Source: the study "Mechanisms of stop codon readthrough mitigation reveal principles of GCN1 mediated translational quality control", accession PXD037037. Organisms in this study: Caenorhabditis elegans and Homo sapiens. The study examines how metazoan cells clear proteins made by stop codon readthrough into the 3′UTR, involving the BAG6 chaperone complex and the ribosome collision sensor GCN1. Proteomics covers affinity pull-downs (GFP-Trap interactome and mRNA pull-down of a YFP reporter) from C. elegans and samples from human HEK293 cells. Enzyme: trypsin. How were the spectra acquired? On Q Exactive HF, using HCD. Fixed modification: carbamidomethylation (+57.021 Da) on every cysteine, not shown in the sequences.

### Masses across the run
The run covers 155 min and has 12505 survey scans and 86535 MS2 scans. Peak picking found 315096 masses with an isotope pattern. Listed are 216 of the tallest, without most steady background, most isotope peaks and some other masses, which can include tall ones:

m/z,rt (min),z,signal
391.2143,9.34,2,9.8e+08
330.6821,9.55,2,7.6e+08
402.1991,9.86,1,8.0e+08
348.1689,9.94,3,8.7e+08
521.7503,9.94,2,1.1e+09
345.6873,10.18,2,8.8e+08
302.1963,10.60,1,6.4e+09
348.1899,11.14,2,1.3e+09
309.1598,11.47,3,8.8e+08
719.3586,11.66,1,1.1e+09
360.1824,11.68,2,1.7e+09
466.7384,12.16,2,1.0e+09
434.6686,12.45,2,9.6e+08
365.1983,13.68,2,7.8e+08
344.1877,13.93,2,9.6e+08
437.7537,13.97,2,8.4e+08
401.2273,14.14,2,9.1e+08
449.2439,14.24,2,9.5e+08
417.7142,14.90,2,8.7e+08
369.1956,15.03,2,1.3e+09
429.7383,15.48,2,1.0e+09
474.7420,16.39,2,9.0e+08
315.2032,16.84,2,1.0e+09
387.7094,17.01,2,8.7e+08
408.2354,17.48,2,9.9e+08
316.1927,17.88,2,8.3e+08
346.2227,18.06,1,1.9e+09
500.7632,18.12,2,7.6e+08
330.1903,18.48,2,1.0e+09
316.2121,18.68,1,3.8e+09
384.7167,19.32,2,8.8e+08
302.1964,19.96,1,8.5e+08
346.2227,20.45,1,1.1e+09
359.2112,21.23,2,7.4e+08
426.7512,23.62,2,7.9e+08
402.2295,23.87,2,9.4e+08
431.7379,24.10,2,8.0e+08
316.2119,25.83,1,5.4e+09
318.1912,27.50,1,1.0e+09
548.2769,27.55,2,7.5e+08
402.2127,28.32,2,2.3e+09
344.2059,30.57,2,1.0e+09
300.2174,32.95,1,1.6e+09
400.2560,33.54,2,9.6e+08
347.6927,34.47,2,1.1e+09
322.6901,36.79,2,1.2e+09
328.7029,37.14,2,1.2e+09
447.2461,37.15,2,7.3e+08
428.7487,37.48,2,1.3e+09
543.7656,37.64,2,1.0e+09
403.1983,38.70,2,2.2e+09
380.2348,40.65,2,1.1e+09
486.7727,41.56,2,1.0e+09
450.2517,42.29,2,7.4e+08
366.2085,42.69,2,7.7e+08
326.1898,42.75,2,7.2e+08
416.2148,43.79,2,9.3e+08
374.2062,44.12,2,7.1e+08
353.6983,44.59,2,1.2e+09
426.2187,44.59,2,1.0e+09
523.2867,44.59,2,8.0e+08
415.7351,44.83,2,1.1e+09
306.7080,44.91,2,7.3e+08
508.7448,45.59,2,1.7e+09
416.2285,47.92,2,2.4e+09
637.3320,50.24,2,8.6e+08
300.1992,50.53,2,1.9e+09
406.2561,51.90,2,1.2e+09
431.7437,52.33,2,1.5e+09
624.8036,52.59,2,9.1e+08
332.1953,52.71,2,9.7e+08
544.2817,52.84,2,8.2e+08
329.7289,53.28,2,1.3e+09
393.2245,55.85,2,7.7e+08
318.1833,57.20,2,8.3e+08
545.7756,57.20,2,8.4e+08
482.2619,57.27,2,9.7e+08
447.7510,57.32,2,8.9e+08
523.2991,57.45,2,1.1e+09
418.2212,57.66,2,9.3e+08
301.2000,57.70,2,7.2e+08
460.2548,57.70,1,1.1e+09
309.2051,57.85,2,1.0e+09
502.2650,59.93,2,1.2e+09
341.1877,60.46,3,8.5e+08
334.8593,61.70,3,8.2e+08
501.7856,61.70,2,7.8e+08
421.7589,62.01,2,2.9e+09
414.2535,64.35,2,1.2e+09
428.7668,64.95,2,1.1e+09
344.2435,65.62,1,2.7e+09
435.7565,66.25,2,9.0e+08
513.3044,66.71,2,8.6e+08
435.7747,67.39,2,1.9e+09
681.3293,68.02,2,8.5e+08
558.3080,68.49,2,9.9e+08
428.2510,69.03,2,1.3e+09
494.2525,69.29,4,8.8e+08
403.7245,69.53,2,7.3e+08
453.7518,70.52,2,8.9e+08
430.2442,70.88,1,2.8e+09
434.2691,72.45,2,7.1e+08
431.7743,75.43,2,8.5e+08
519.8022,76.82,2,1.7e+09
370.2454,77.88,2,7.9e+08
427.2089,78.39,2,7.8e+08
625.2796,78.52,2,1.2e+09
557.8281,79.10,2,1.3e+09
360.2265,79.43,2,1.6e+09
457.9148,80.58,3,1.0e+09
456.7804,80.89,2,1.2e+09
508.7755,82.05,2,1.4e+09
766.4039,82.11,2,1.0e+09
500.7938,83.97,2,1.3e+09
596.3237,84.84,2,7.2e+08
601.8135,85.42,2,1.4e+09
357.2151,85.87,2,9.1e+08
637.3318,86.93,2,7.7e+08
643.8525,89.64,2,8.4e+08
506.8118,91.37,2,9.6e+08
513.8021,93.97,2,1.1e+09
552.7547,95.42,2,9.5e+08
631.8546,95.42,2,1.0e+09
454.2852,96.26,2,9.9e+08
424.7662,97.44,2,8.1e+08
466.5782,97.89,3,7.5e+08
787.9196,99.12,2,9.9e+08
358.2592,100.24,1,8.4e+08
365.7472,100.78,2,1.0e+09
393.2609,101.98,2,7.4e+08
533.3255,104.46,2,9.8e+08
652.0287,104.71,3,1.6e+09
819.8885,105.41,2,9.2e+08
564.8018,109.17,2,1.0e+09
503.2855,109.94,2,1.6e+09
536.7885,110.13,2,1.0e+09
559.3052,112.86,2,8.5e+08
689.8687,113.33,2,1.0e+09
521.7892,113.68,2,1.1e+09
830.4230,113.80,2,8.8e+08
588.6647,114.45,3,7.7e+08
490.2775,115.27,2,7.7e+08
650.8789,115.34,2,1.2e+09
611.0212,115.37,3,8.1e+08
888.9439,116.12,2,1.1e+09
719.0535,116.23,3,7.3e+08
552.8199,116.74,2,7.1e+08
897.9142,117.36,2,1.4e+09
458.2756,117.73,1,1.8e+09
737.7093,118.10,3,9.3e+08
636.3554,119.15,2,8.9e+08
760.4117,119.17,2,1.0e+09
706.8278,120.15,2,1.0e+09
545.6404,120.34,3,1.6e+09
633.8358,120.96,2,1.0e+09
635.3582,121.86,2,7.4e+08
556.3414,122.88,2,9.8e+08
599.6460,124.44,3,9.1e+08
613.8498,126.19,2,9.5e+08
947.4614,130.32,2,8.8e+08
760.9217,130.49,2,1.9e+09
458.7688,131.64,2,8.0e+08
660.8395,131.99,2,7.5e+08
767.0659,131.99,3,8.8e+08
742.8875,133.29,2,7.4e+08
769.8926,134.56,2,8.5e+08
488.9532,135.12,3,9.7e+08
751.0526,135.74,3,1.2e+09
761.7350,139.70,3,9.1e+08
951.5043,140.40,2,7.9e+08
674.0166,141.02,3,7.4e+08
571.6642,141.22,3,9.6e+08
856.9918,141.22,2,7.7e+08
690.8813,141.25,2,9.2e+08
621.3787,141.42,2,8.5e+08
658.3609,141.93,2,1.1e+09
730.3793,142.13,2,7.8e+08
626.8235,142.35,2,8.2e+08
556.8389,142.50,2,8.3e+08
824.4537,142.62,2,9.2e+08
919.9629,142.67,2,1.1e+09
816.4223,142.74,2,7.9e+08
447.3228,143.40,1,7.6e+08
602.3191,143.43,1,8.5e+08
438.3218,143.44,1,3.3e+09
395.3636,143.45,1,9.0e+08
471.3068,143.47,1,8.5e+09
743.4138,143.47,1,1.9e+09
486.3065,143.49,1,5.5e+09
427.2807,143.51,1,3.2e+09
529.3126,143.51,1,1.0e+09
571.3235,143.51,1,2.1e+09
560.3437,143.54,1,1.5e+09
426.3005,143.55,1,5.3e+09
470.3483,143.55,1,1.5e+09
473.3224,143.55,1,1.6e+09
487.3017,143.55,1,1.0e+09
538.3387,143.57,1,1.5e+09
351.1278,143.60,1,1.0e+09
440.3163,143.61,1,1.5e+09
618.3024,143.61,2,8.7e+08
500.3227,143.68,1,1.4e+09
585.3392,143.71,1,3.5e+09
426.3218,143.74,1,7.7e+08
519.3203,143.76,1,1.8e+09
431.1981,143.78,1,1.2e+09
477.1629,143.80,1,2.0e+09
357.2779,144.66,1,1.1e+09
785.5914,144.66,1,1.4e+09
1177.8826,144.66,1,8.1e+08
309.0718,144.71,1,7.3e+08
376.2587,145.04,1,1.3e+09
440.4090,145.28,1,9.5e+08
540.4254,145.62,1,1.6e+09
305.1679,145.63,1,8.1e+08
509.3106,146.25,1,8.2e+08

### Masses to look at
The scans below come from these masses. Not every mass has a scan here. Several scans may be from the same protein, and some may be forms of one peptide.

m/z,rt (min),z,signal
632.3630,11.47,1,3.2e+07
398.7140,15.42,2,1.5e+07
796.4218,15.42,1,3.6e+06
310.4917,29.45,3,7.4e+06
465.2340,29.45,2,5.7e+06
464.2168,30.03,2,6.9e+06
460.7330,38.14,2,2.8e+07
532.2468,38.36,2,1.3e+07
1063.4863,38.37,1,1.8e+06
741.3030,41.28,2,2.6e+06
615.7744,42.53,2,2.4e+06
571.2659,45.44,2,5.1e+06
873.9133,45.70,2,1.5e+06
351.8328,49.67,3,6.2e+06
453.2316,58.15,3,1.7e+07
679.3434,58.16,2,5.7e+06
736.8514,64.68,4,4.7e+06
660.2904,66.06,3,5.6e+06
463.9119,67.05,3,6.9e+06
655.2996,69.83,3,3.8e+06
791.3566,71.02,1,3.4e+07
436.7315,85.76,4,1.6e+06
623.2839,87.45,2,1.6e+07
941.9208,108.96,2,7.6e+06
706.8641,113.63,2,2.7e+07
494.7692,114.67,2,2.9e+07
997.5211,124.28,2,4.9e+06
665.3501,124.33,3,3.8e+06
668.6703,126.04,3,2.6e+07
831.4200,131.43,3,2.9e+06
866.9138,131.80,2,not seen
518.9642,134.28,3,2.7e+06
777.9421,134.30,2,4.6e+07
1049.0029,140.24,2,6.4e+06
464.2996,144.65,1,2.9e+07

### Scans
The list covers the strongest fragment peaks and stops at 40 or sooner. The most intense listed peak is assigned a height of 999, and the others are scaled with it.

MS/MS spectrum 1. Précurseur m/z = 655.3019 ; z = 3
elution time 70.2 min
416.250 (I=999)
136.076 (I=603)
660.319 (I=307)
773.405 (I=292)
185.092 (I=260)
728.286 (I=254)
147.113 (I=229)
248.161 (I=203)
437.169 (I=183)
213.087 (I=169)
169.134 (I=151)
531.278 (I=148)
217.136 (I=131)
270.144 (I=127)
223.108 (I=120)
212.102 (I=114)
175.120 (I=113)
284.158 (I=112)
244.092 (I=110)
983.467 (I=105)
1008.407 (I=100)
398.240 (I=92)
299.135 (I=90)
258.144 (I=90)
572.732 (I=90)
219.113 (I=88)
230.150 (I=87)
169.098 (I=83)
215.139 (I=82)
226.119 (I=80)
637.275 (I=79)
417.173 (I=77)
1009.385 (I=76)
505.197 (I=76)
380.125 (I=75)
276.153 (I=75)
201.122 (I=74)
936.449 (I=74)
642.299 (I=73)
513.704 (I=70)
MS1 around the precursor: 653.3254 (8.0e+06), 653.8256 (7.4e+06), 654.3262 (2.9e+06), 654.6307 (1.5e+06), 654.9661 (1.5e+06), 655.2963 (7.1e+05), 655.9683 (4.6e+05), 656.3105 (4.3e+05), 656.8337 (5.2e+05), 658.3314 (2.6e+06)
Peptide candidates:
1) LMEHGCPNSYIEDPATK isolated at M+2 (prob. 99%)
Source protein: Integrin beta pat-3 (pat-3, Q27874)
Explained peaks: [(136.076, "imm. Y"), (147.113, "y1"), (169.098, "int(PA)"), (185.092, "int(DP-CO)"), (212.102, "int(PN)"), (213.087, "int(DP)"), (217.136, "a2"), (230.150, "y2-H2O"), (248.161, "y2"), (270.144, "int(PAT)"), (299.135, "int(PNS)"), (398.240, "y4-H2O"), (416.250, "y4"), (505.197, "b9-NH3^2+"), (531.278, "y5"), (660.319, "y6"), (728.286, "b6"), (773.405, "y7"), (1008.407, "b9-H2O"), (1009.385, "b9-NH3")]

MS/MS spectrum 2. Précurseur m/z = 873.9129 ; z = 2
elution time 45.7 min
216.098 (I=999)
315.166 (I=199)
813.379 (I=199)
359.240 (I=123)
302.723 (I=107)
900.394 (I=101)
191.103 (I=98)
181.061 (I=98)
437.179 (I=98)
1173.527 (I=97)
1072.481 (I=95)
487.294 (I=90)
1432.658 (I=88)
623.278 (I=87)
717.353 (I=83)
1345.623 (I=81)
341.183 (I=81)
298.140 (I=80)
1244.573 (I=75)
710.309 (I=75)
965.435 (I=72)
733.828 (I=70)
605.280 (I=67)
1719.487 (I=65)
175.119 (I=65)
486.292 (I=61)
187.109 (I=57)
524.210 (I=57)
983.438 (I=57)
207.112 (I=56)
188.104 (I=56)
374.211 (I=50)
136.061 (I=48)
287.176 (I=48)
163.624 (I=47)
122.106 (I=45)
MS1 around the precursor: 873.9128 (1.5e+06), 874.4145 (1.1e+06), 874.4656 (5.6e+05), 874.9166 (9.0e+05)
Peptide candidates:
1) SQVSTATTASPSHDSVTA (prob. 99%)
Source protein: Zinc finger DHHC domain-containing protein 4 (dhhc-4, Q8I0G4)
Explained peaks: [(187.109, "int(VS)"), (188.104, "a2"), (191.103, "y2"), (216.098, "b2"), (287.176, "a3"), (298.140, "b3-NH3"), (315.166, "b3"), (437.179, "int(PSHD)"), (524.210, "int(PSHDS)"), (623.278, "int(PSHDSV)"), (813.379, "y8"), (900.394, "y9"), (1072.481, "y11"), (1173.527, "y12"), (1244.573, "y13"), (1345.623, "y14"), (1432.658, "y15")]

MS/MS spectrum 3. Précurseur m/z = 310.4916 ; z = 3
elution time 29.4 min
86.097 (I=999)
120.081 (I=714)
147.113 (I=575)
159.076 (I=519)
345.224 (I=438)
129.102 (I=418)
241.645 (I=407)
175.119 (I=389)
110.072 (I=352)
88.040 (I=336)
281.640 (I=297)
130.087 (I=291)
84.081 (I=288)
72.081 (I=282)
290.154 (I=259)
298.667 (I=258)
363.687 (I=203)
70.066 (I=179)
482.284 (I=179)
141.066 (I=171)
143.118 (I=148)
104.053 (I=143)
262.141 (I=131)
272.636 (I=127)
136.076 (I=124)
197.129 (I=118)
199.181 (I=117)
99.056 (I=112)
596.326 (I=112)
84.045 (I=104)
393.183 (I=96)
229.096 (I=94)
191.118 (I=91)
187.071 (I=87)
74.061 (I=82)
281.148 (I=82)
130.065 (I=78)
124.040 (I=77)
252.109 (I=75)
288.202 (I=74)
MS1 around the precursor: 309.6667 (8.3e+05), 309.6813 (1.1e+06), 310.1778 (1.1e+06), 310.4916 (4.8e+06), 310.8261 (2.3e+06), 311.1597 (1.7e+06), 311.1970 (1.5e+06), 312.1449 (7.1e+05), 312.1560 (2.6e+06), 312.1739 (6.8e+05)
Peptide candidates:
1) DAFNHGIR (prob. 99%)
Source protein: Zinc finger DHHC domain-containing protein 4 (dhhc-4, Q8I0G4)
Explained peaks: [(86.097, "imm. L/I"), (88.040, "a1"), (110.072, "imm. H"), (120.081, "imm. F"), (159.076, "a2"), (175.119, "y1"), (187.071, "b2"), (241.645, "y4^2+"), (252.109, "int(NH)"), (288.202, "y2"), (290.154, "y5-NH3^2+"), (298.667, "y5^2+"), (345.224, "y3"), (363.687, "y6-NH3^2+"), (482.284, "y4"), (596.326, "y5")]

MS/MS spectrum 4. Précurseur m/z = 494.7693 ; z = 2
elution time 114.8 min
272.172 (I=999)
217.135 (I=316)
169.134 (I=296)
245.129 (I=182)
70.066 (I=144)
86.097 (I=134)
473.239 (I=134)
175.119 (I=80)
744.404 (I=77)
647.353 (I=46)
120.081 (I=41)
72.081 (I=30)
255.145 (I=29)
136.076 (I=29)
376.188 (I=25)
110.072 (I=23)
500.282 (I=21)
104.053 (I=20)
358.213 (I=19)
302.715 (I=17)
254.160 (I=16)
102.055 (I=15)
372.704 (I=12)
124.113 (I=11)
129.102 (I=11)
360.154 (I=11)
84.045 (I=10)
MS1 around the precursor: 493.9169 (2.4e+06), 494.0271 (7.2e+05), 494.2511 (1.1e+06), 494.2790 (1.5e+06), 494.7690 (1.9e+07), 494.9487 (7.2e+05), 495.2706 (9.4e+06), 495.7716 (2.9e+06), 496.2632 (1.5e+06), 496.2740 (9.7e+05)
Peptide candidates:
1) LMPFIDPR (prob. 98%)
Source protein: Integrin beta pat-3 (pat-3, Q27874)
Explained peaks: [(70.066, "imm. P"), (86.097, "imm. L/I"), (104.053, "imm. M"), (120.081, "imm. F"), (175.119, "y1"), (217.135, "a2"), (245.129, "b2"), (254.160, "y2-H2O"), (255.145, "y2-NH3"), (272.172, "y2"), (358.213, "int(PFI)"), (372.704, "y6^2+"), (376.188, "int(FID)"), (473.239, "int(PFID)"), (500.282, "y4"), (647.353, "y5"), (744.404, "y6")]

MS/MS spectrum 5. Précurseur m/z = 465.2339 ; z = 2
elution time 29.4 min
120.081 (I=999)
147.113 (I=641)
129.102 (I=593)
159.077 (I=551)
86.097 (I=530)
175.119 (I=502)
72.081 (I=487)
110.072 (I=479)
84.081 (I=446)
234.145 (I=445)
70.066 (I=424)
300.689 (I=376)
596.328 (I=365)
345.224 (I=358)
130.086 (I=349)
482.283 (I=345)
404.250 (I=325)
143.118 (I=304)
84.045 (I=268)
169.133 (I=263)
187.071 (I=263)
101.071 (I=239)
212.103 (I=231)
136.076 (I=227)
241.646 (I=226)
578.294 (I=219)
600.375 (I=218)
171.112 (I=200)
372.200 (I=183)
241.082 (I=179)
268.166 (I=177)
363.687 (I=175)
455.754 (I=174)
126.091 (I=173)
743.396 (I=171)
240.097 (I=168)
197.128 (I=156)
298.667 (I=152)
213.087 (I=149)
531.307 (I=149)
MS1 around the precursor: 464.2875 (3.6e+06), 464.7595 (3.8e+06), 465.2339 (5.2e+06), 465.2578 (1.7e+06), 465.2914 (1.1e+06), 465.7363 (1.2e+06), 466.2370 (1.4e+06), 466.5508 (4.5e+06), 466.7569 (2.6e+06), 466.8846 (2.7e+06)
Same neutral mass as scan 3, in a different charge state and at about the same time. Recurring here: that scan's b2, y1, y3, y4, y4^2+, y5 and y5^2+.
Peptide candidates:
1) DAFNHGIR (prob. 99%)
Source protein: Zinc finger DHHC domain-containing protein 4 (dhhc-4, Q8I0G4)
Explained peaks: [(86.097, "imm. L/I"), (110.072, "imm. H"), (120.081, "imm. F"), (143.118, "int(GI-CO)"), (159.077, "a2"), (171.112, "int(GI)"), (175.119, "y1"), (187.071, "b2"), (241.646, "y4^2+"), (298.667, "y5^2+"), (345.224, "y3"), (363.687, "y6-NH3^2+"), (372.200, "y6^2+"), (482.283, "y4"), (596.328, "y5"), (743.396, "y6")]

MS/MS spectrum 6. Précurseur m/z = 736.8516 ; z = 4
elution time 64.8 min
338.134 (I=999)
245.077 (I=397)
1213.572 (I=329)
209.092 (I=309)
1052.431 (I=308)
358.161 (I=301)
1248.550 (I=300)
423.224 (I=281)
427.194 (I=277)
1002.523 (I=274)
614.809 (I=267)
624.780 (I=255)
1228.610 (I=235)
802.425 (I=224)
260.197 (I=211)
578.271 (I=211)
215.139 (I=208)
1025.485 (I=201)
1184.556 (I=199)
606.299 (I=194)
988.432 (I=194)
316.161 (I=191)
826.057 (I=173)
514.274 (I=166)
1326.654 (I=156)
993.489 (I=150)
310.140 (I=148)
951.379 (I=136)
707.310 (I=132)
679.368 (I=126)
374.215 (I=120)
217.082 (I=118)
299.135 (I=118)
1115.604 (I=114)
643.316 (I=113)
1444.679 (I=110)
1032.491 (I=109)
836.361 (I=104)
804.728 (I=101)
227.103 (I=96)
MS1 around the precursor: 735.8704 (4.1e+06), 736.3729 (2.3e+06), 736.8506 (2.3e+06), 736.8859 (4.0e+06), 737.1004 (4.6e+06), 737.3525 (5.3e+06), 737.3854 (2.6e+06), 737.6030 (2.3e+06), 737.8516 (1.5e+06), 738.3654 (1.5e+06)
Peptide candidates:
1) EPEIPSNQPGEHGKPVPVTDEEGM(+15.99)AAGR (prob. 90%)
Source protein: Probable N-acetylgalactosaminyltransferase 7 (gly-7, O61397)
Explained peaks: [(209.092, "b2-H2O"), (227.103, "b2"), (299.135, "int(PSN)"), (338.134, "b3-H2O"), (374.215, "y4"), (427.194, "int(PSNQ)"), (514.274, "y6-CH4SO"), (578.271, "y6"), (606.299, "int(PGEHGK)"), (624.780, "y12^2+"), (643.316, "y7-CH4SO"), (707.310, "y7"), (826.057, "y24^3+"), (836.361, "y8"), (951.379, "y9"), (988.432, "y10-CH4SO"), (993.489, "y20-CH4SO^2+"), (1025.485, "y20^2+"), (1052.431, "y10"), (1184.556, "y12-CH4SO"), (1248.550, "y12"), (1444.679, "y14")]

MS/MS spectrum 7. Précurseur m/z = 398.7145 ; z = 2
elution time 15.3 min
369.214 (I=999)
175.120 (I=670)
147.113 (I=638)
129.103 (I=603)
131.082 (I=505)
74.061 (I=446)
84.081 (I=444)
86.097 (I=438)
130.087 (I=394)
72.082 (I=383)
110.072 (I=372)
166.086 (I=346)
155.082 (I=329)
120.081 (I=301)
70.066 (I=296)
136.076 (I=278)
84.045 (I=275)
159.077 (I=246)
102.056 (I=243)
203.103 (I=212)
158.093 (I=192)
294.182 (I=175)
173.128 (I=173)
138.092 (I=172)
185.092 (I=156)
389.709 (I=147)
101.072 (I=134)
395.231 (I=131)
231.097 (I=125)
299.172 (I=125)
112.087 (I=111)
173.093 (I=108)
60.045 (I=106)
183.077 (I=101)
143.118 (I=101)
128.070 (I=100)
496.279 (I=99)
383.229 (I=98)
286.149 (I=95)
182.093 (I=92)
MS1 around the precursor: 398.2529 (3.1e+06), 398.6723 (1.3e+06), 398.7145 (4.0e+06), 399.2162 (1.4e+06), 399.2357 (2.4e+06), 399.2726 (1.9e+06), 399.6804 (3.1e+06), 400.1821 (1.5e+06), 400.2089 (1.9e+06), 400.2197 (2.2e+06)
Peptide candidates:
1) QATTTFK (prob. 98%)
Source protein: Integrin beta pat-3 (pat-3, Q27874)
Explained peaks: [(74.061, "imm. T"), (84.045, "imm. Q-NH3"), (84.081, "imm. K-NH3"), (101.072, "a1"), (120.081, "imm. F"), (129.103, "y1-H2O"), (130.087, "y1-NH3"), (147.113, "y1"), (182.093, "b2-H2O"), (183.077, "b2-NH3"), (294.182, "y2"), (299.172, "y5^2+"), (389.709, "precursor-H2O^2+"), (395.231, "y3"), (496.279, "y4")]

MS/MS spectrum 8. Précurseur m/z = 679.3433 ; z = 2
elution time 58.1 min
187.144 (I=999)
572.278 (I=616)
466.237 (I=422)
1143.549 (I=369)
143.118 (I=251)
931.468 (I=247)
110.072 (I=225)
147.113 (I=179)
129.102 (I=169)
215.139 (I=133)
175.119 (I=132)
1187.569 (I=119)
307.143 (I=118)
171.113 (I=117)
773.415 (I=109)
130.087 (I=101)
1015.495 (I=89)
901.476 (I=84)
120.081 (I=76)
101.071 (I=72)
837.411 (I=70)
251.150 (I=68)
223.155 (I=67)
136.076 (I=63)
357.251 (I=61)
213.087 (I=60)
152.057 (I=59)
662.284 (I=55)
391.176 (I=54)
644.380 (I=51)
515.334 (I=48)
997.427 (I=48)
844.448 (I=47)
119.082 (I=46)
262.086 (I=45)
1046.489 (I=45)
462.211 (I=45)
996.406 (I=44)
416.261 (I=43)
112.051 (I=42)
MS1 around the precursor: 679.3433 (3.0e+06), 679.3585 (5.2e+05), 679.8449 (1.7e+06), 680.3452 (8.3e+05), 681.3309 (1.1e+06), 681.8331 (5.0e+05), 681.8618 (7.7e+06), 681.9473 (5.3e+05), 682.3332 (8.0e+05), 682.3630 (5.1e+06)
Peptide candidates:
1) TIPDIRPEECK (prob. 99%)
Source protein: Probable N-acetylgalactosaminyltransferase 7 (gly-7, O61397)
Explained peaks: [(129.102, "y1-H2O"), (130.087, "y1-NH3"), (147.113, "y1"), (187.144, "a2"), (213.087, "int(PD)"), (215.139, "b2"), (307.143, "y2"), (466.237, "y7^2+"), (572.278, "y9^2+"), (662.284, "y5"), (931.468, "y7"), (1046.489, "y8"), (1143.549, "y9")]

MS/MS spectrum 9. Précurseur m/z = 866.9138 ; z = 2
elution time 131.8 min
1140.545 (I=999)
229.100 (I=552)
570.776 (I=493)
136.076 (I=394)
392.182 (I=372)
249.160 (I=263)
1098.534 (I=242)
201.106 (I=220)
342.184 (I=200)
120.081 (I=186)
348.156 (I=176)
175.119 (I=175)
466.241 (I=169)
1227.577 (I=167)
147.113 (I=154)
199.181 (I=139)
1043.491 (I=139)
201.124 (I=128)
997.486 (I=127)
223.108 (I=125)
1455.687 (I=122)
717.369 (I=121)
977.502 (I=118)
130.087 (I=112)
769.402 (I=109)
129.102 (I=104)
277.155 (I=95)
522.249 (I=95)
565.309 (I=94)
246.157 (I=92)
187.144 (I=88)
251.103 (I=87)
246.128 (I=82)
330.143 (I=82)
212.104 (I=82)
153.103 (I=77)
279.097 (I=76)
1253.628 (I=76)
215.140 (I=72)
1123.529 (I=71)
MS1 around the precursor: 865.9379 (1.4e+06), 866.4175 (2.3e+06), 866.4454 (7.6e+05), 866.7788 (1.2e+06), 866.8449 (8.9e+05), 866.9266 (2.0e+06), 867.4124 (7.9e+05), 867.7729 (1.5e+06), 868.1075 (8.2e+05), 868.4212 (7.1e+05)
Peptide candidates:
1) SYPMLPPNDVWGEAR isolated at M+1 (prob. 99%)
Source protein: Probable N-acetylgalactosaminyltransferase 7 (gly-7, O61397)
Explained peaks: [(136.076, "imm. Y"), (175.119, "y1"), (201.106, "int(PM-CO)"), (212.104, "int(PN)"), (223.108, "a2"), (229.100, "int(PM)"), (246.157, "y2"), (251.103, "b2"), (330.143, "b3-H2O"), (342.184, "int(PML)"), (348.156, "b3"), (522.249, "y9^2+"), (570.776, "y10^2+"), (717.369, "y6"), (1043.491, "y9"), (1140.545, "y10"), (1253.628, "y11")]

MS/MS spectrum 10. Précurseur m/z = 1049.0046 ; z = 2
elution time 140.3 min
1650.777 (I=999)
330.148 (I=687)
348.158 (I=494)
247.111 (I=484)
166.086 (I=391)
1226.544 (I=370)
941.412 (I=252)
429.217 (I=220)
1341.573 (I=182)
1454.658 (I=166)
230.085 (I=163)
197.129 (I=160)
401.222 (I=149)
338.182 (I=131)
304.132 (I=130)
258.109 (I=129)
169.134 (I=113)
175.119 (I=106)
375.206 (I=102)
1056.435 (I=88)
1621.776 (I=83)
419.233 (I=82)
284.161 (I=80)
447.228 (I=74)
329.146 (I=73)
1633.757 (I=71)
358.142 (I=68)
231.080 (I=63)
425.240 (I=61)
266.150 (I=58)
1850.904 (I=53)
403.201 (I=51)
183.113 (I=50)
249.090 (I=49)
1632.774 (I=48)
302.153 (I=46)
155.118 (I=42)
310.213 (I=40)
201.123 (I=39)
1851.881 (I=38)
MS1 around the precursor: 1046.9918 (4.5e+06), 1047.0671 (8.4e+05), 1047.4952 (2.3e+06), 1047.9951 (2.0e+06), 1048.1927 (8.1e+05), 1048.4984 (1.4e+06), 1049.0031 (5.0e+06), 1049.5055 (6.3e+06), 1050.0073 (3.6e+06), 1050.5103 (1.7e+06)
Peptide candidates:
1) VM(+15.99)TVPVIDGIDSNSWEYR (prob. 99%)
Source protein: Probable N-acetylgalactosaminyltransferase 7 (gly-7, O61397)
Explained peaks: [(169.134, "int(VP-CO)"), (175.119, "y1"), (183.113, "b2-CH4SO"), (197.129, "int(VP)"), (201.123, "int(TV)"), (231.080, "int(M(+15.99)T-H2O)"), (247.111, "b2"), (249.090, "int(M(+15.99)T)"), (284.161, "b3-CH4SO"), (310.213, "int(PVI)"), (330.148, "b3-H2O"), (338.182, "y2"), (348.158, "b3"), (419.233, "a4"), (425.240, "int(PVID)"), (429.217, "b4-H2O"), (447.228, "b4"), (941.412, "y7"), (1056.435, "y8"), (1226.544, "y10"), (1341.573, "y11"), (1454.658, "y12"), (1632.774, "y14-H2O"), (1633.757, "y14-NH3"), (1650.777, "y14"), (1850.904, "y16")]

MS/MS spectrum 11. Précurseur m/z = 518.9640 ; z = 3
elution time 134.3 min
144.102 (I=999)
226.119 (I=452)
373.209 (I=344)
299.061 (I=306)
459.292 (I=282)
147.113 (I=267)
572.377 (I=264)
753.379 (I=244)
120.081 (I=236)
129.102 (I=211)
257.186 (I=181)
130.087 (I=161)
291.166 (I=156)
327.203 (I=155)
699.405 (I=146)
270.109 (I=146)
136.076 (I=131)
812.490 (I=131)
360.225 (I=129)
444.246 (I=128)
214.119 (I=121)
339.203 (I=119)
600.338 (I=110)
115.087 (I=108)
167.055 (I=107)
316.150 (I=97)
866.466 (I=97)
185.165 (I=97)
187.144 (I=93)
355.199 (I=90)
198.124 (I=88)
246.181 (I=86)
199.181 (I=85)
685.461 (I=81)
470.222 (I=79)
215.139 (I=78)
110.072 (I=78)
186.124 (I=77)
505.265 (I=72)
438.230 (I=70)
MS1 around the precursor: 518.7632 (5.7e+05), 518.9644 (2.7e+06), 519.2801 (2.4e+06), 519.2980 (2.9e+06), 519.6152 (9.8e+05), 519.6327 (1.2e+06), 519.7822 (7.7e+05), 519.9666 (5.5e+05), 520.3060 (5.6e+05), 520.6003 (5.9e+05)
Peptide candidates:
1) IGPSGLDETLIVNVK (prob. 99%)
Source protein: Integrin beta pat-3 (pat-3, Q27874)
Explained peaks: [(129.102, "y1-H2O"), (130.087, "y1-NH3"), (147.113, "y1"), (246.181, "y2"), (327.203, "a4"), (355.199, "b4"), (360.225, "y3"), (459.292, "y4"), (572.377, "y5"), (685.461, "y6")]

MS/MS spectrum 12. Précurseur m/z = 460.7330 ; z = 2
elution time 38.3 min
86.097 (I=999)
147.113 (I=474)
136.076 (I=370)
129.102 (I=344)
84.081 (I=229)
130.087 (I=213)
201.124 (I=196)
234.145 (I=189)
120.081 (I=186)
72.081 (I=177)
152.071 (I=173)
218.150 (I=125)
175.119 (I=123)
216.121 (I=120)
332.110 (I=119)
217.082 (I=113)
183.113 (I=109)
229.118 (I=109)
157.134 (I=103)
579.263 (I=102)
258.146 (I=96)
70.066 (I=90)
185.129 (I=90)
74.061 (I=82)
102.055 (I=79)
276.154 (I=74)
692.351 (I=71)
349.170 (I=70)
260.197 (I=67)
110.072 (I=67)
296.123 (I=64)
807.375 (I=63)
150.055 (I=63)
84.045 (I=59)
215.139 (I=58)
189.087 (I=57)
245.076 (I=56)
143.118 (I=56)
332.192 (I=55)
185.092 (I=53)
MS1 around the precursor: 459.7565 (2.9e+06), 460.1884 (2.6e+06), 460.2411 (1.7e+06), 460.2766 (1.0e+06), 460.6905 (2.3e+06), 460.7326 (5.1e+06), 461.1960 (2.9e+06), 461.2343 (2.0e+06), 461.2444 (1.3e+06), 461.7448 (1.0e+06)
Peptide candidates:
1) LDITEDSK (prob. 99%)
Source protein: Integrin beta pat-3 (pat-3, Q27874)
Explained peaks: [(74.061, "imm. T"), (84.045, "imm. E-H2O"), (84.081, "imm. K-NH3"), (86.097, "imm. L/I"), (102.055, "imm. E"), (129.102, "y1-H2O"), (130.087, "y1-NH3"), (147.113, "y1"), (201.124, "a2"), (215.139, "int(IT)"), (217.082, "int(ED-CO)"), (229.118, "b2"), (234.145, "y2"), (245.076, "int(ED)"), (332.110, "int(EDS)"), (349.170, "y3"), (579.263, "y5"), (692.351, "y6"), (807.375, "y7")]

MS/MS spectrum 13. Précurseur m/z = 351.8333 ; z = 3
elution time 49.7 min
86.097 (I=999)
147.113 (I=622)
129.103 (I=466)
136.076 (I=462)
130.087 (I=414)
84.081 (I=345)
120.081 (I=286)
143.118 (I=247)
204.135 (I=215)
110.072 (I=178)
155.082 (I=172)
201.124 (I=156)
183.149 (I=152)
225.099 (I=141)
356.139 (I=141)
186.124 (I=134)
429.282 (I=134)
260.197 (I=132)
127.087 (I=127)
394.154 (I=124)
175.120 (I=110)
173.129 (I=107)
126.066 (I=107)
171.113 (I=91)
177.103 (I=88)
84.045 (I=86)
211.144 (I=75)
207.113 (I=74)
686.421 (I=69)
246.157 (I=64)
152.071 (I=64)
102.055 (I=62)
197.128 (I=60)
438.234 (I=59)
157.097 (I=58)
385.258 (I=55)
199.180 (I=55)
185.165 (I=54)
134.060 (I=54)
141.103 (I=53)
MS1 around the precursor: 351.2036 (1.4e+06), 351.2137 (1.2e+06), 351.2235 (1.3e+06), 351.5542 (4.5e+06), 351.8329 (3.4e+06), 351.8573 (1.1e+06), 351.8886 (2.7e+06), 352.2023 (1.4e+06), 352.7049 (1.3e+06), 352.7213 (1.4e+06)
Peptide candidates:
1) SHMPYSFGK (prob. 99%)
Source protein: Probable N-acetylgalactosaminyltransferase 7 (gly-7, O61397)
Explained peaks: [(84.081, "imm. K-NH3"), (110.072, "imm. H"), (120.081, "imm. F"), (129.103, "y1-H2O"), (130.087, "y1-NH3"), (136.076, "imm. Y"), (147.113, "y1"), (186.124, "y2-H2O"), (204.135, "y2"), (225.099, "b2"), (356.139, "b3"), (438.234, "y4")]

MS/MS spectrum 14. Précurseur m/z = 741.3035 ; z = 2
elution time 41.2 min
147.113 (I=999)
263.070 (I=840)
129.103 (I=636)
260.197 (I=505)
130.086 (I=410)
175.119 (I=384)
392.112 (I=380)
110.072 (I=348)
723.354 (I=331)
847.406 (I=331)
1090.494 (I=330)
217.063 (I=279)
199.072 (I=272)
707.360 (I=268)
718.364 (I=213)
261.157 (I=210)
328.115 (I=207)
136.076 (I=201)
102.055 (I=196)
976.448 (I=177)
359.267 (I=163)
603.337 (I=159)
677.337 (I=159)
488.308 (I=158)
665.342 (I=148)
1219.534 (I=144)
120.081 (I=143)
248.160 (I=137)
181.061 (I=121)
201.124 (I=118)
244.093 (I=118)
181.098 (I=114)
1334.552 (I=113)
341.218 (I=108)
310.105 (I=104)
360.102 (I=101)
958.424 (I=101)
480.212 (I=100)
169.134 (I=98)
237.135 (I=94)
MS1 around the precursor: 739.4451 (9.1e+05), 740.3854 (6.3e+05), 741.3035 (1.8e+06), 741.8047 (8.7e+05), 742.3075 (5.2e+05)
Peptide candidates:
1) M(+15.99)DENEEDDEVIK (prob. 99%)
Source protein: Small integral membrane protein 15 (CELE_M110.10, D7SFL9)
Explained peaks: [(102.055, "imm. E"), (129.103, "y1-H2O"), (130.086, "y1-NH3"), (147.113, "y1"), (199.072, "b2-CH4SO"), (244.093, "int(EN)"), (260.197, "y2"), (263.070, "b2"), (328.115, "b3-CH4SO"), (359.267, "y3"), (360.102, "int(EDD)"), (392.112, "b3"), (480.212, "y8-NH3^2+"), (488.308, "y4"), (603.337, "y5"), (718.364, "y6"), (847.406, "y7"), (976.448, "y8"), (1090.494, "y9"), (1219.534, "y10"), (1334.552, "y11")]

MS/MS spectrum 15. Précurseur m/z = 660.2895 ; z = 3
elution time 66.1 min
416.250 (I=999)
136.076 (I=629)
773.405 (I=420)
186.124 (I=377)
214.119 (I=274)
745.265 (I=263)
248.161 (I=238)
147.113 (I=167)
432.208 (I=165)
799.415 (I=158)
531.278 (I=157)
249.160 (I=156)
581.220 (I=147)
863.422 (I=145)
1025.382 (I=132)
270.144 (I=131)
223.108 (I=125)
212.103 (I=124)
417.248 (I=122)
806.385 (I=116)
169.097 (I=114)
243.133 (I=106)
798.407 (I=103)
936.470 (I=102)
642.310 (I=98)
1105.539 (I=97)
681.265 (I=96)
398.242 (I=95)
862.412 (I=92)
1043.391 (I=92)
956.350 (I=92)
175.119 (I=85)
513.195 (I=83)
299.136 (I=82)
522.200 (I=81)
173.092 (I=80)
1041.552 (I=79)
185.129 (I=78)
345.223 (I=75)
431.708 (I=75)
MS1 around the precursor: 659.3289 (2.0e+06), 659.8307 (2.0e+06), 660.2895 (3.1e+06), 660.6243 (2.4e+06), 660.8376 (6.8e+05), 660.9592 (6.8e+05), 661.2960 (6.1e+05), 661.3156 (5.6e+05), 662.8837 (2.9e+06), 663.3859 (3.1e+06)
Peptide candidates: no peptide assigned

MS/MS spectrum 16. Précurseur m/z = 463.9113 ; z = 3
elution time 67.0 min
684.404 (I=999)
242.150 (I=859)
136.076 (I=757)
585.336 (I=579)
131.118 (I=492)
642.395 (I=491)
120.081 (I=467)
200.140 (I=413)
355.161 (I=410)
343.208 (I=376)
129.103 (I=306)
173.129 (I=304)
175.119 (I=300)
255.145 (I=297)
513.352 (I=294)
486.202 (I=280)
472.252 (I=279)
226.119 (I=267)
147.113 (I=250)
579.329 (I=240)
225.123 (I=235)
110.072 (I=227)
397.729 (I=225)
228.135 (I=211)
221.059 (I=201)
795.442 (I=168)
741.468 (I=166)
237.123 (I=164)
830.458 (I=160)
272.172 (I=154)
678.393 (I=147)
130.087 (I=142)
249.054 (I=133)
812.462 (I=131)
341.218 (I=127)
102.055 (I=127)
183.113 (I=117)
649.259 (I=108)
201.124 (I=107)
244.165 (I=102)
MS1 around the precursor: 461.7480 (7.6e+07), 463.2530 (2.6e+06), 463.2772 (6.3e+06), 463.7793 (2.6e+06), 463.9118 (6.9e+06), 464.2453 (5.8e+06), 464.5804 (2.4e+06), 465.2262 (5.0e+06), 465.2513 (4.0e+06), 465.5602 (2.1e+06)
Peptide candidates:
1) PQEMYVEIRPK (prob. 99%)
Source protein: Integrin beta pat-3 (pat-3, Q27874)
Explained peaks: [(102.055, "imm. E"), (129.103, "y1-H2O"), (130.087, "y1-NH3"), (136.076, "imm. Y"), (147.113, "y1"), (226.119, "b2"), (244.165, "y2"), (355.161, "b3"), (486.202, "b4"), (513.352, "y4"), (642.395, "y5"), (649.259, "b5"), (741.468, "y6")]

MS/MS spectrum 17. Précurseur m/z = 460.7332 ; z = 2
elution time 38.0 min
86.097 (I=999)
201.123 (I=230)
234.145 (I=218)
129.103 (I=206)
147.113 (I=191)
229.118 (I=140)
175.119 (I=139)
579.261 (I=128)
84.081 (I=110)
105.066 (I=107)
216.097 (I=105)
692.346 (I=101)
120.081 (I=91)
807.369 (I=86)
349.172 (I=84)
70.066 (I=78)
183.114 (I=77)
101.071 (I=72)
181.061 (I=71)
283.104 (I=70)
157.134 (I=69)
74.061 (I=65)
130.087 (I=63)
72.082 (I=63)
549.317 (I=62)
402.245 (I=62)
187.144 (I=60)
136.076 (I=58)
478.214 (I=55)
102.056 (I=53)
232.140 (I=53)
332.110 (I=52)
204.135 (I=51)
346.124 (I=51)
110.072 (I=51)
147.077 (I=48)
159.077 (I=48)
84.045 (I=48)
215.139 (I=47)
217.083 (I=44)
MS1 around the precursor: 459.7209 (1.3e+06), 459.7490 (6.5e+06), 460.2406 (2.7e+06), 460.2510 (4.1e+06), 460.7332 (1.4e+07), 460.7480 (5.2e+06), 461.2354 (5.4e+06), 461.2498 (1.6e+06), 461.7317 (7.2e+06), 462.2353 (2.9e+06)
The same precursor as scan 12 and at about the same time. Recurring here: scan 12's b2, y1, y2, y3, y5, y6 and y7.
Peptide candidates:
1) LDITEDSK (prob. 99%)
Source protein: Integrin beta pat-3 (pat-3, Q27874)
Explained peaks: [(74.061, "imm. T"), (84.045, "imm. E-H2O"), (84.081, "imm. K-NH3"), (86.097, "imm. L/I"), (102.056, "imm. E"), (129.103, "y1-H2O"), (130.087, "y1-NH3"), (147.113, "y1"), (187.144, "int(IT-CO)"), (201.123, "a2"), (215.139, "int(IT)"), (229.118, "b2"), (234.145, "y2"), (332.110, "int(EDS)"), (346.124, "int(TED)"), (349.172, "y3"), (478.214, "y4"), (579.261, "y5"), (692.346, "y6"), (807.369, "y7")]

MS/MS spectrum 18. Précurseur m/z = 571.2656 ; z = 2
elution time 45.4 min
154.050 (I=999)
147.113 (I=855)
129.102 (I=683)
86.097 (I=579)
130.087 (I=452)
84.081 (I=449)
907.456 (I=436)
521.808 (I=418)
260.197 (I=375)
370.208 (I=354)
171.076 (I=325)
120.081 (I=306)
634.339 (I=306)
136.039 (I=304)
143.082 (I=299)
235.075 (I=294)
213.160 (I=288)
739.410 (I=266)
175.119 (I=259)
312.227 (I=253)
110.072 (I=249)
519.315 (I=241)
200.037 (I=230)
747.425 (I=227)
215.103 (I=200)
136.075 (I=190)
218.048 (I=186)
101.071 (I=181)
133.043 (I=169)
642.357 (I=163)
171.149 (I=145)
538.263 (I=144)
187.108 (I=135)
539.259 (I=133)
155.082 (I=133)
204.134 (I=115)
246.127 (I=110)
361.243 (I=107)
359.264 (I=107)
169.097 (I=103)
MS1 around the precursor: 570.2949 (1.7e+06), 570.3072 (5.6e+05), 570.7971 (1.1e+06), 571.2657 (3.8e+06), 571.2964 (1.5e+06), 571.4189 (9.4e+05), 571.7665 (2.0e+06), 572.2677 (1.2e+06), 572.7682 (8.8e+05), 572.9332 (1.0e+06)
Peptide candidates:
1) SM(+15.99)CLDGTTLK (prob. 99%)
Source protein: Integrin beta pat-3 (pat-3, Q27874)
Explained peaks: [(84.081, "imm. K-NH3"), (86.097, "imm. L/I"), (129.102, "y1-H2O"), (130.087, "y1-NH3"), (133.043, "imm. C(cam)"), (147.113, "y1"), (171.076, "b2-CH4SO"), (235.075, "b2"), (260.197, "y2"), (361.243, "y3"), (519.315, "y5"), (634.339, "y6"), (747.425, "y7"), (907.456, "y8")]

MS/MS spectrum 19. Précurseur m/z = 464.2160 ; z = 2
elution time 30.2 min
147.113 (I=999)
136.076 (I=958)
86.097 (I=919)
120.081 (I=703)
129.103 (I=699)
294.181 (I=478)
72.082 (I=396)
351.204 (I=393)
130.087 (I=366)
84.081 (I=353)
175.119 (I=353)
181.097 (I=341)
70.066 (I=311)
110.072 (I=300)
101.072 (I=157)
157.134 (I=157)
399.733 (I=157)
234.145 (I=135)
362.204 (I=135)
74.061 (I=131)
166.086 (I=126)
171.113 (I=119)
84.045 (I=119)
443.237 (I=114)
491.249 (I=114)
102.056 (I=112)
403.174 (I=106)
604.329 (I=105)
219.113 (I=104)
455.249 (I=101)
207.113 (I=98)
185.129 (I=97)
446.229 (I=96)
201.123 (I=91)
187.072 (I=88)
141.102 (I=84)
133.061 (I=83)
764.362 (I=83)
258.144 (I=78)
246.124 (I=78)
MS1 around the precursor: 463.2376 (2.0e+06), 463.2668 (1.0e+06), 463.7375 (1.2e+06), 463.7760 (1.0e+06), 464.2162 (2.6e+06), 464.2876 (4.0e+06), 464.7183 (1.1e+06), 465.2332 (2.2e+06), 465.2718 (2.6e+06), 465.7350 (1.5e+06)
Peptide candidates:
1) YCIEGASK (prob. 99%)
Source protein: Zinc finger DHHC domain-containing protein 4 (dhhc-4, Q8I0G4)
Explained peaks: [(84.045, "imm. E-H2O"), (84.081, "imm. K-NH3"), (86.097, "imm. L/I"), (102.056, "imm. E"), (129.103, "y1-H2O"), (130.087, "y1-NH3"), (136.076, "imm. Y"), (147.113, "y1"), (234.145, "y2"), (246.124, "y5^2+"), (362.204, "y4"), (491.249, "y5"), (604.329, "y6"), (764.362, "y7")]

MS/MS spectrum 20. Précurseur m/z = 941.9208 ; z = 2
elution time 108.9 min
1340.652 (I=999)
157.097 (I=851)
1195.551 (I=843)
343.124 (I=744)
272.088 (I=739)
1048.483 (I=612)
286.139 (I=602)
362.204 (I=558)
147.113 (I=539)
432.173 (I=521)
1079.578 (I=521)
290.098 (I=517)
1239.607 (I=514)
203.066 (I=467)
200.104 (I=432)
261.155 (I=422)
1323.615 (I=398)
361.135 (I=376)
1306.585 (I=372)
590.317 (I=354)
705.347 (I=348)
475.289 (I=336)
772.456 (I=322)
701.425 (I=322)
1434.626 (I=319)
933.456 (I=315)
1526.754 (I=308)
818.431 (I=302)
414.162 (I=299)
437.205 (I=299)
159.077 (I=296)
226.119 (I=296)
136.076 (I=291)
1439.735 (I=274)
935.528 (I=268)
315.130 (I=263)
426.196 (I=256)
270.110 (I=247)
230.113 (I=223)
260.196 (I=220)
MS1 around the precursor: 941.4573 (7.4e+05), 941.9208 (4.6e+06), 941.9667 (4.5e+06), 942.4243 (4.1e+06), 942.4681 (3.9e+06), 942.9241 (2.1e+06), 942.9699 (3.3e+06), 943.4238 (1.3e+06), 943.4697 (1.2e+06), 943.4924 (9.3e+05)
Peptide candidates:
1) SDSAAQQFDDLDDLTNK (prob. 99%)
Source protein: Probable N-acetylgalactosaminyltransferase 7 (gly-7, O61397)
Explained peaks: [(147.113, "y1"), (159.077, "int(SA)"), (200.104, "int(AQ)"), (203.066, "b2"), (230.113, "int(SAA)"), (261.155, "y2"), (272.088, "b3-H2O"), (290.098, "b3"), (343.124, "b4-H2O"), (361.135, "b4"), (362.204, "y3"), (414.162, "b5-H2O"), (432.173, "b5"), (475.289, "y4"), (590.317, "y5"), (705.347, "y6"), (818.431, "y7"), (933.456, "y8"), (1048.483, "y9"), (1195.551, "y10"), (1306.585, "y11-NH3"), (1323.615, "y11"), (1434.626, "y12-NH3")]
Looks chimeric with: GVEASVTCGSYAAQEIIK/2 at m/z 941.96, with b2 157.097, y2 260.196, b3 286.139, y6 701.425, y7 772.456, y8 935.528, y10 1079.578, y11 1239.607, y12 1340.652, y14 1526.754

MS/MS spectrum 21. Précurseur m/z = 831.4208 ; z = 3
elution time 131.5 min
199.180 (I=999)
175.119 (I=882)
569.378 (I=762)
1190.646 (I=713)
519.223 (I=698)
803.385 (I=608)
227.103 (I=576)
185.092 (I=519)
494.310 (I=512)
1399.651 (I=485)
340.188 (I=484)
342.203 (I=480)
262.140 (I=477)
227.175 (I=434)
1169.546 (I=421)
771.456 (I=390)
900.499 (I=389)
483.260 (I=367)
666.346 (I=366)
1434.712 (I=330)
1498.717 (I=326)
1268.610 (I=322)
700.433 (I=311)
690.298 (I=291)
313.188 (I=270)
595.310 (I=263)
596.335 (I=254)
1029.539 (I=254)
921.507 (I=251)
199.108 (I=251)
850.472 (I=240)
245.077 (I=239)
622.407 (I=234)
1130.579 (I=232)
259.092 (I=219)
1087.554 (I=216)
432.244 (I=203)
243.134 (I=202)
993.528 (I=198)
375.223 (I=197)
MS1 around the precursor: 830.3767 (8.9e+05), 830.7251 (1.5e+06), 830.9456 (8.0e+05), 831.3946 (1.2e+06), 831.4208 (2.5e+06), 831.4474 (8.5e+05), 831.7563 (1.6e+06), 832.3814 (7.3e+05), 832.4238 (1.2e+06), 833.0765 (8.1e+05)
Peptide candidates:
1) SPPELIEQVVMVDDDSDKPHLK isolated at M+1 (prob. 90%)
Source protein: Probable N-acetylgalactosaminyltransferase 7 (gly-7, O61397)
Explained peaks: [(185.092, "b2"), (494.310, "y4"), (622.407, "y5"), (993.528, "b9"), (1169.546, "y10"), (1268.610, "y11"), (1399.651, "y12"), (1498.717, "y13")]

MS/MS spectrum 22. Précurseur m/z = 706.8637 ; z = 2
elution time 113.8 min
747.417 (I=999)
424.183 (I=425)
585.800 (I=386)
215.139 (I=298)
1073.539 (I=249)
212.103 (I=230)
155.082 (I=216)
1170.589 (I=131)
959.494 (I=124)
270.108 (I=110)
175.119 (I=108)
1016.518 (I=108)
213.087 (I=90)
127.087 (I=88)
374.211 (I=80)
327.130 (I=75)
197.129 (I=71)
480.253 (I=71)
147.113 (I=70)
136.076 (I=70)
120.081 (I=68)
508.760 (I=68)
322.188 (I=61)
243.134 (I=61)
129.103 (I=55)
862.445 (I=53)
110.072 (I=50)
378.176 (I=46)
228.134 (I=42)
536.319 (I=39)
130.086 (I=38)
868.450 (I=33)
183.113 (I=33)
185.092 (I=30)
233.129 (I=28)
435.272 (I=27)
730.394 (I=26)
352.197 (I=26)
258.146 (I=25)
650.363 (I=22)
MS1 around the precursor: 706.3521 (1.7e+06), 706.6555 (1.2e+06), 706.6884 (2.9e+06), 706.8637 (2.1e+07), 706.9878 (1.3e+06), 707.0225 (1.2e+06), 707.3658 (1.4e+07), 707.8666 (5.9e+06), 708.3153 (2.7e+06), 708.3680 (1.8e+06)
Peptide candidates:
1) ELPGGPDPNTIFR (prob. 99%)
Source protein: Probable N-acetylgalactosaminyltransferase 7 (gly-7, O61397)
Explained peaks: [(120.081, "imm. F"), (127.087, "int(PG-CO)"), (155.082, "int(PG)"), (175.119, "y1"), (185.092, "int(PD-CO)"), (212.103, "int(PN)"), (213.087, "int(PD)"), (215.139, "a2"), (243.134, "b2"), (270.108, "int(GPD)"), (322.188, "y2"), (327.130, "int(DPN)"), (374.211, "y6^2+"), (424.183, "int(PDPN)"), (435.272, "y3"), (480.253, "y8^2+"), (508.760, "y9^2+"), (536.319, "y4"), (585.800, "y11^2+"), (650.363, "y5"), (730.394, "y6-NH3"), (747.417, "y6"), (862.445, "y7"), (959.494, "y8"), (1016.518, "y9"), (1073.539, "y10"), (1170.589, "y11")]

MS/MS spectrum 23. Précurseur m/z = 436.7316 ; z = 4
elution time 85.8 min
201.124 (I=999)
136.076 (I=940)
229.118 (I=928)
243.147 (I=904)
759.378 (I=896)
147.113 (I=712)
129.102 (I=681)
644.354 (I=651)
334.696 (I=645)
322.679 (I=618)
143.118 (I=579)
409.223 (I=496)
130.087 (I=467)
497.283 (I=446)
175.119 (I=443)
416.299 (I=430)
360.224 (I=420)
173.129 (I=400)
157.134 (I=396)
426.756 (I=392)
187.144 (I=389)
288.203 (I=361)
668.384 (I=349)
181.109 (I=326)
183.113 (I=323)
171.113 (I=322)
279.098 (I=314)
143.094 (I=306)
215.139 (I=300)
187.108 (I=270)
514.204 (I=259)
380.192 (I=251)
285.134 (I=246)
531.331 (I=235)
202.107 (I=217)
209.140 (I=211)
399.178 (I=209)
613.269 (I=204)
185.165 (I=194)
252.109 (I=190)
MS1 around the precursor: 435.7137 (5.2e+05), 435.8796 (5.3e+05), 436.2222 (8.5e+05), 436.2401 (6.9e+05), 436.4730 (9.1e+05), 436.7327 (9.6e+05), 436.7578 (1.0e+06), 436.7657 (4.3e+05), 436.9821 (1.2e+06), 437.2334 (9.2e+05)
Peptide candidates:
1) YDLTNDGLAIHDIRK (prob. 90%)
Source protein: Protein sidekick homolog (rig-4, Q9N3X8)
Explained peaks: [(129.102, "y1-H2O"), (130.087, "y1-NH3"), (136.076, "imm. Y"), (147.113, "y1"), (279.098, "b2"), (334.696, "y5^2+"), (416.299, "y3"), (426.756, "y7^2+"), (668.384, "y5")]

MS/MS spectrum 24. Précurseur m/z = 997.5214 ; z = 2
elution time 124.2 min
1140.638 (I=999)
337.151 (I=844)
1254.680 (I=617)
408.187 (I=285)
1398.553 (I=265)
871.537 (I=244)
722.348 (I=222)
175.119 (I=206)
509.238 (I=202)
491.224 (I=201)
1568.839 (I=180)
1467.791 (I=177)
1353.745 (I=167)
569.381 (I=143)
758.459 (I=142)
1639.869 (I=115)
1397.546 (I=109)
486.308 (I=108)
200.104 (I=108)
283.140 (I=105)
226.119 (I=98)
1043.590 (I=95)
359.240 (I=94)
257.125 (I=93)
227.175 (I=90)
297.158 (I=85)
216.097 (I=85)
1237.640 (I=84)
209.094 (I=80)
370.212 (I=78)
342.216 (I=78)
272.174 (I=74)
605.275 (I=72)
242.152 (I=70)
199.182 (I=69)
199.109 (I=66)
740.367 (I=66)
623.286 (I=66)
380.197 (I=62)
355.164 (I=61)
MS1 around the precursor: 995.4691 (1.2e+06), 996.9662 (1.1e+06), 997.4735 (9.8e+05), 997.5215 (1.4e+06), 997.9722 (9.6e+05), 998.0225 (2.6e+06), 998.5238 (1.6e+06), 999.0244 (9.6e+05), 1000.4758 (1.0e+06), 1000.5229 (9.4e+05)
Peptide candidates:
1) EPQATNVNPGDISAQLALR (prob. 99%)
Source protein: Probable N-acetylgalactosaminyltransferase 7 (gly-7, O61397)
Explained peaks: [(175.119, "y1"), (199.109, "a2"), (200.104, "int(QA)"), (209.094, "b2-H2O"), (216.097, "int(TN)"), (226.119, "int(PQ)"), (242.152, "int(QL)"), (297.158, "int(PQA)"), (337.151, "b3-H2O"), (342.216, "y3-NH3"), (355.164, "b3"), (359.240, "y3"), (408.187, "b4-H2O"), (509.238, "b5-H2O"), (722.348, "b7-H2O"), (758.459, "y7"), (871.537, "y8"), (1043.590, "y10"), (1140.638, "y11"), (1254.680, "y12"), (1353.745, "y13"), (1467.791, "y14"), (1568.839, "y15"), (1639.869, "y16")]

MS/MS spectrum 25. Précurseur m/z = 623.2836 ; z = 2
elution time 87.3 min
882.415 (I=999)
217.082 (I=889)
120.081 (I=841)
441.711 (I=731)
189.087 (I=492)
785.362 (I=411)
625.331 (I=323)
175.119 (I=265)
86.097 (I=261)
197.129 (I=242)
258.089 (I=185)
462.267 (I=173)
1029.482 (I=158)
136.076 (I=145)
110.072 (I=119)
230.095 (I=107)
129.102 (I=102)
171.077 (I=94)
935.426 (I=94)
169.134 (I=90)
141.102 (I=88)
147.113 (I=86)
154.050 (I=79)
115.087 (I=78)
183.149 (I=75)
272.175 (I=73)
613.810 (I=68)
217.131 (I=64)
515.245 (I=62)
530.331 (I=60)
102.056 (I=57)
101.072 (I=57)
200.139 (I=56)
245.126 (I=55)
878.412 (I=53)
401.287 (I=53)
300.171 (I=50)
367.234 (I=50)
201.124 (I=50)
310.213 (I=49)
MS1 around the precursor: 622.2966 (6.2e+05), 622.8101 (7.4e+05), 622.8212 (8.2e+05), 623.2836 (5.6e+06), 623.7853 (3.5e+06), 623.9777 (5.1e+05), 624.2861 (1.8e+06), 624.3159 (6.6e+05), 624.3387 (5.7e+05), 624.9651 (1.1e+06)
Peptide candidates:
1) SEFPCYSLSR (prob. 99%)
Source protein: Integrin beta pat-3 (pat-3, Q27874)
Explained peaks: [(86.097, "imm. L/I"), (102.056, "imm. E"), (120.081, "imm. F"), (136.076, "imm. Y"), (175.119, "y1"), (189.087, "a2"), (201.124, "int(SL)"), (217.082, "b2"), (230.095, "int(PC-CO)"), (245.126, "y2-NH3"), (258.089, "int(PC)"), (441.711, "y7^2+"), (462.267, "y4"), (515.245, "y8^2+"), (625.331, "y5"), (785.362, "y6"), (882.415, "y7"), (1029.482, "y8")]

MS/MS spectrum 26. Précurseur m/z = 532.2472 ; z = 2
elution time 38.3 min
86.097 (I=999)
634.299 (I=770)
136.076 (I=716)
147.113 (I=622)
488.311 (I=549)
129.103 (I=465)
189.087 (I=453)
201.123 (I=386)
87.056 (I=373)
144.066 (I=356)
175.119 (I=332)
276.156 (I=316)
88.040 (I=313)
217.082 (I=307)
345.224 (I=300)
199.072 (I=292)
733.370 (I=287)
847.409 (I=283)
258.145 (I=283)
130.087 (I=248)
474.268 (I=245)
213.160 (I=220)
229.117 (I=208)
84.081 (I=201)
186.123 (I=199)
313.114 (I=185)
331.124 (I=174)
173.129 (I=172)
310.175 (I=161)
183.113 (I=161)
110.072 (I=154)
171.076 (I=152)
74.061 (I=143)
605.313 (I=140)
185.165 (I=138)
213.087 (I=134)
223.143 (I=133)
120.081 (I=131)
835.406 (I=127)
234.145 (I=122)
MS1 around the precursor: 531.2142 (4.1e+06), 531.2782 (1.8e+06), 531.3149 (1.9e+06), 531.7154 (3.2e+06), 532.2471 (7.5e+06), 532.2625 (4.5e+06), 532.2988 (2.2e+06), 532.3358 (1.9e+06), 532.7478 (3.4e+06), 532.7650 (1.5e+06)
Peptide candidates:
1) DTNVCEGIR (prob. 99%)
Source protein: Integrin beta pat-3 (pat-3, Q27874)
Explained peaks: [(74.061, "imm. T"), (86.097, "imm. L/I"), (87.056, "imm. N"), (88.040, "a1"), (175.119, "y1"), (189.087, "a2"), (199.072, "b2-H2O"), (217.082, "b2"), (313.114, "b3-H2O"), (331.124, "b3"), (345.224, "y3"), (474.268, "y4"), (634.299, "y5"), (733.370, "y6"), (847.409, "y7")]

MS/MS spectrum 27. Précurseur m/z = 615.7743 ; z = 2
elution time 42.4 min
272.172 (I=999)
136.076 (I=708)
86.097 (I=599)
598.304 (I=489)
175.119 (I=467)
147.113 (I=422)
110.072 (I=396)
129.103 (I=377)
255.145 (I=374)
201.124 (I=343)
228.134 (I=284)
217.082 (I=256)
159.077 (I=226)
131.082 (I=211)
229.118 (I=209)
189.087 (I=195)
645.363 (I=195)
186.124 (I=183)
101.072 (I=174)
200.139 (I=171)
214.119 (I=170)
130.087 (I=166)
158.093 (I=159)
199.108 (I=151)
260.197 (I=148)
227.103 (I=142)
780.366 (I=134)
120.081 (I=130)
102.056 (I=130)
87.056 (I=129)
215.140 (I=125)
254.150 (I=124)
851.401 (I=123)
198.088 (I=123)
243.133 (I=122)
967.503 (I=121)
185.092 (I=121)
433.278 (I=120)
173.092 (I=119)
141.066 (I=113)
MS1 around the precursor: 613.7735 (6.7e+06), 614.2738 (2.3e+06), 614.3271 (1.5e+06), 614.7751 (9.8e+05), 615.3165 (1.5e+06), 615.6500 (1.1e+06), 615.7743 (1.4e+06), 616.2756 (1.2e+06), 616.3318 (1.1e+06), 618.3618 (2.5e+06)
Peptide candidates:
1) SEYATFNNER (prob. 90%)
Source protein: Integrin beta pat-3 (pat-3, Q27874)
Explained peaks: [(87.056, "imm. N"), (102.056, "imm. E"), (120.081, "imm. F"), (136.076, "imm. Y"), (158.093, "y1-NH3"), (175.119, "y1"), (189.087, "a2"), (217.082, "b2"), (780.366, "y6"), (851.401, "y7")]

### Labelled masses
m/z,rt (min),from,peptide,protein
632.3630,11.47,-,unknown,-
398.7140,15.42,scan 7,QATTTFK,pat-3
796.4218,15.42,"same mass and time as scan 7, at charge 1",QATTTFK,pat-3
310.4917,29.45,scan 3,DAFNHGIR,dhhc-4
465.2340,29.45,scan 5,DAFNHGIR,dhhc-4
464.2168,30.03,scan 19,YCIEGASK,dhhc-4
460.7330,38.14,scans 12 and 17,LDITEDSK,pat-3
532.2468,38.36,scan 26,DTNVCEGIR,pat-3
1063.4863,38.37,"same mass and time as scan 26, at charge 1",DTNVCEGIR,pat-3
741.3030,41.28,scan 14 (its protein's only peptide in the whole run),M(+15.99)DENEEDDEVIK,Small integral membrane protein 15 (D7SFL9) (rests on one peptide)
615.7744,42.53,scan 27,SEYATFNNER,pat-3
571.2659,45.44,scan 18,SM(+15.99)CLDGTTLK,pat-3
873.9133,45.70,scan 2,SQVSTATTASPSHDSVTA,dhhc-4
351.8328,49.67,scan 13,SHMPYSFGK,gly-7
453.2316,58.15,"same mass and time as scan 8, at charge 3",TIPDIRPEECK,gly-7
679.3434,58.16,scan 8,TIPDIRPEECK,gly-7
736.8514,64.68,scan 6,EPEIPSNQPGEHGKPVPVTDEEGM(+15.99)AAGR,gly-7
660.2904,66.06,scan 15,unknown,-
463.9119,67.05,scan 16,PQEMYVEIRPK,pat-3
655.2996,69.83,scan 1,LMEHGCPNSYIEDPATK isolated at M+2,pat-3
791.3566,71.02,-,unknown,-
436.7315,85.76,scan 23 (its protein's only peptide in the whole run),YDLTNDGLAIHDIRK,rig-4 (rests on one peptide)
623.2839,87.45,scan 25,SEFPCYSLSR,pat-3
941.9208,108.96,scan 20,SDSAAQQFDDLDDLTNK,gly-7
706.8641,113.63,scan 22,ELPGGPDPNTIFR,gly-7
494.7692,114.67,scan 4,LMPFIDPR,pat-3
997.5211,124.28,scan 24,EPQATNVNPGDISAQLALR,gly-7
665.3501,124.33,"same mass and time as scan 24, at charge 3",EPQATNVNPGDISAQLALR,gly-7
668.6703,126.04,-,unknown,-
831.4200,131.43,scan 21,SPPELIEQVVMVDDDSDKPHLK isolated at M+1,gly-7
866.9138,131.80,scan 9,SYPMLPPNDVWGEAR isolated at M+1,gly-7
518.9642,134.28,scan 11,IGPSGLDETLIVNVK,pat-3
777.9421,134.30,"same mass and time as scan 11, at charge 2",IGPSGLDETLIVNVK,pat-3
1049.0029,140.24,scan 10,VM(+15.99)TVPVIDGIDSNSWEYR,gly-7
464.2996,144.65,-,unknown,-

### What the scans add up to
- Scans 1, 4, 7, 11, 12, 16, 17, 18, 25, 26 and 27: 10 peptides of Integrin beta pat-3 (pat-3, Q27874). These scans cover residues 36-45, 83-107, 125-135, 201-208, 411-429, 455-469, 770-779 and 794-800 of its 809 residues.
- Scans 2, 3, 5 and 19: 3 peptides of Zinc finger DHHC domain-containing protein 4 (dhhc-4, Q8I0G4). These scans cover residues 87-94, 286-293 and 386-403 of its 403 residues.
- Scans 6, 8, 9, 10, 13, 20, 21, 22 and 24: 9 peptides of Probable N-acetylgalactosaminyltransferase 7 (gly-7, O61397). These scans cover residues 49-78, 89-116, 137-147, 183-204, 272-289, 391-399, 429-447 and 469-483 of its 601 residues.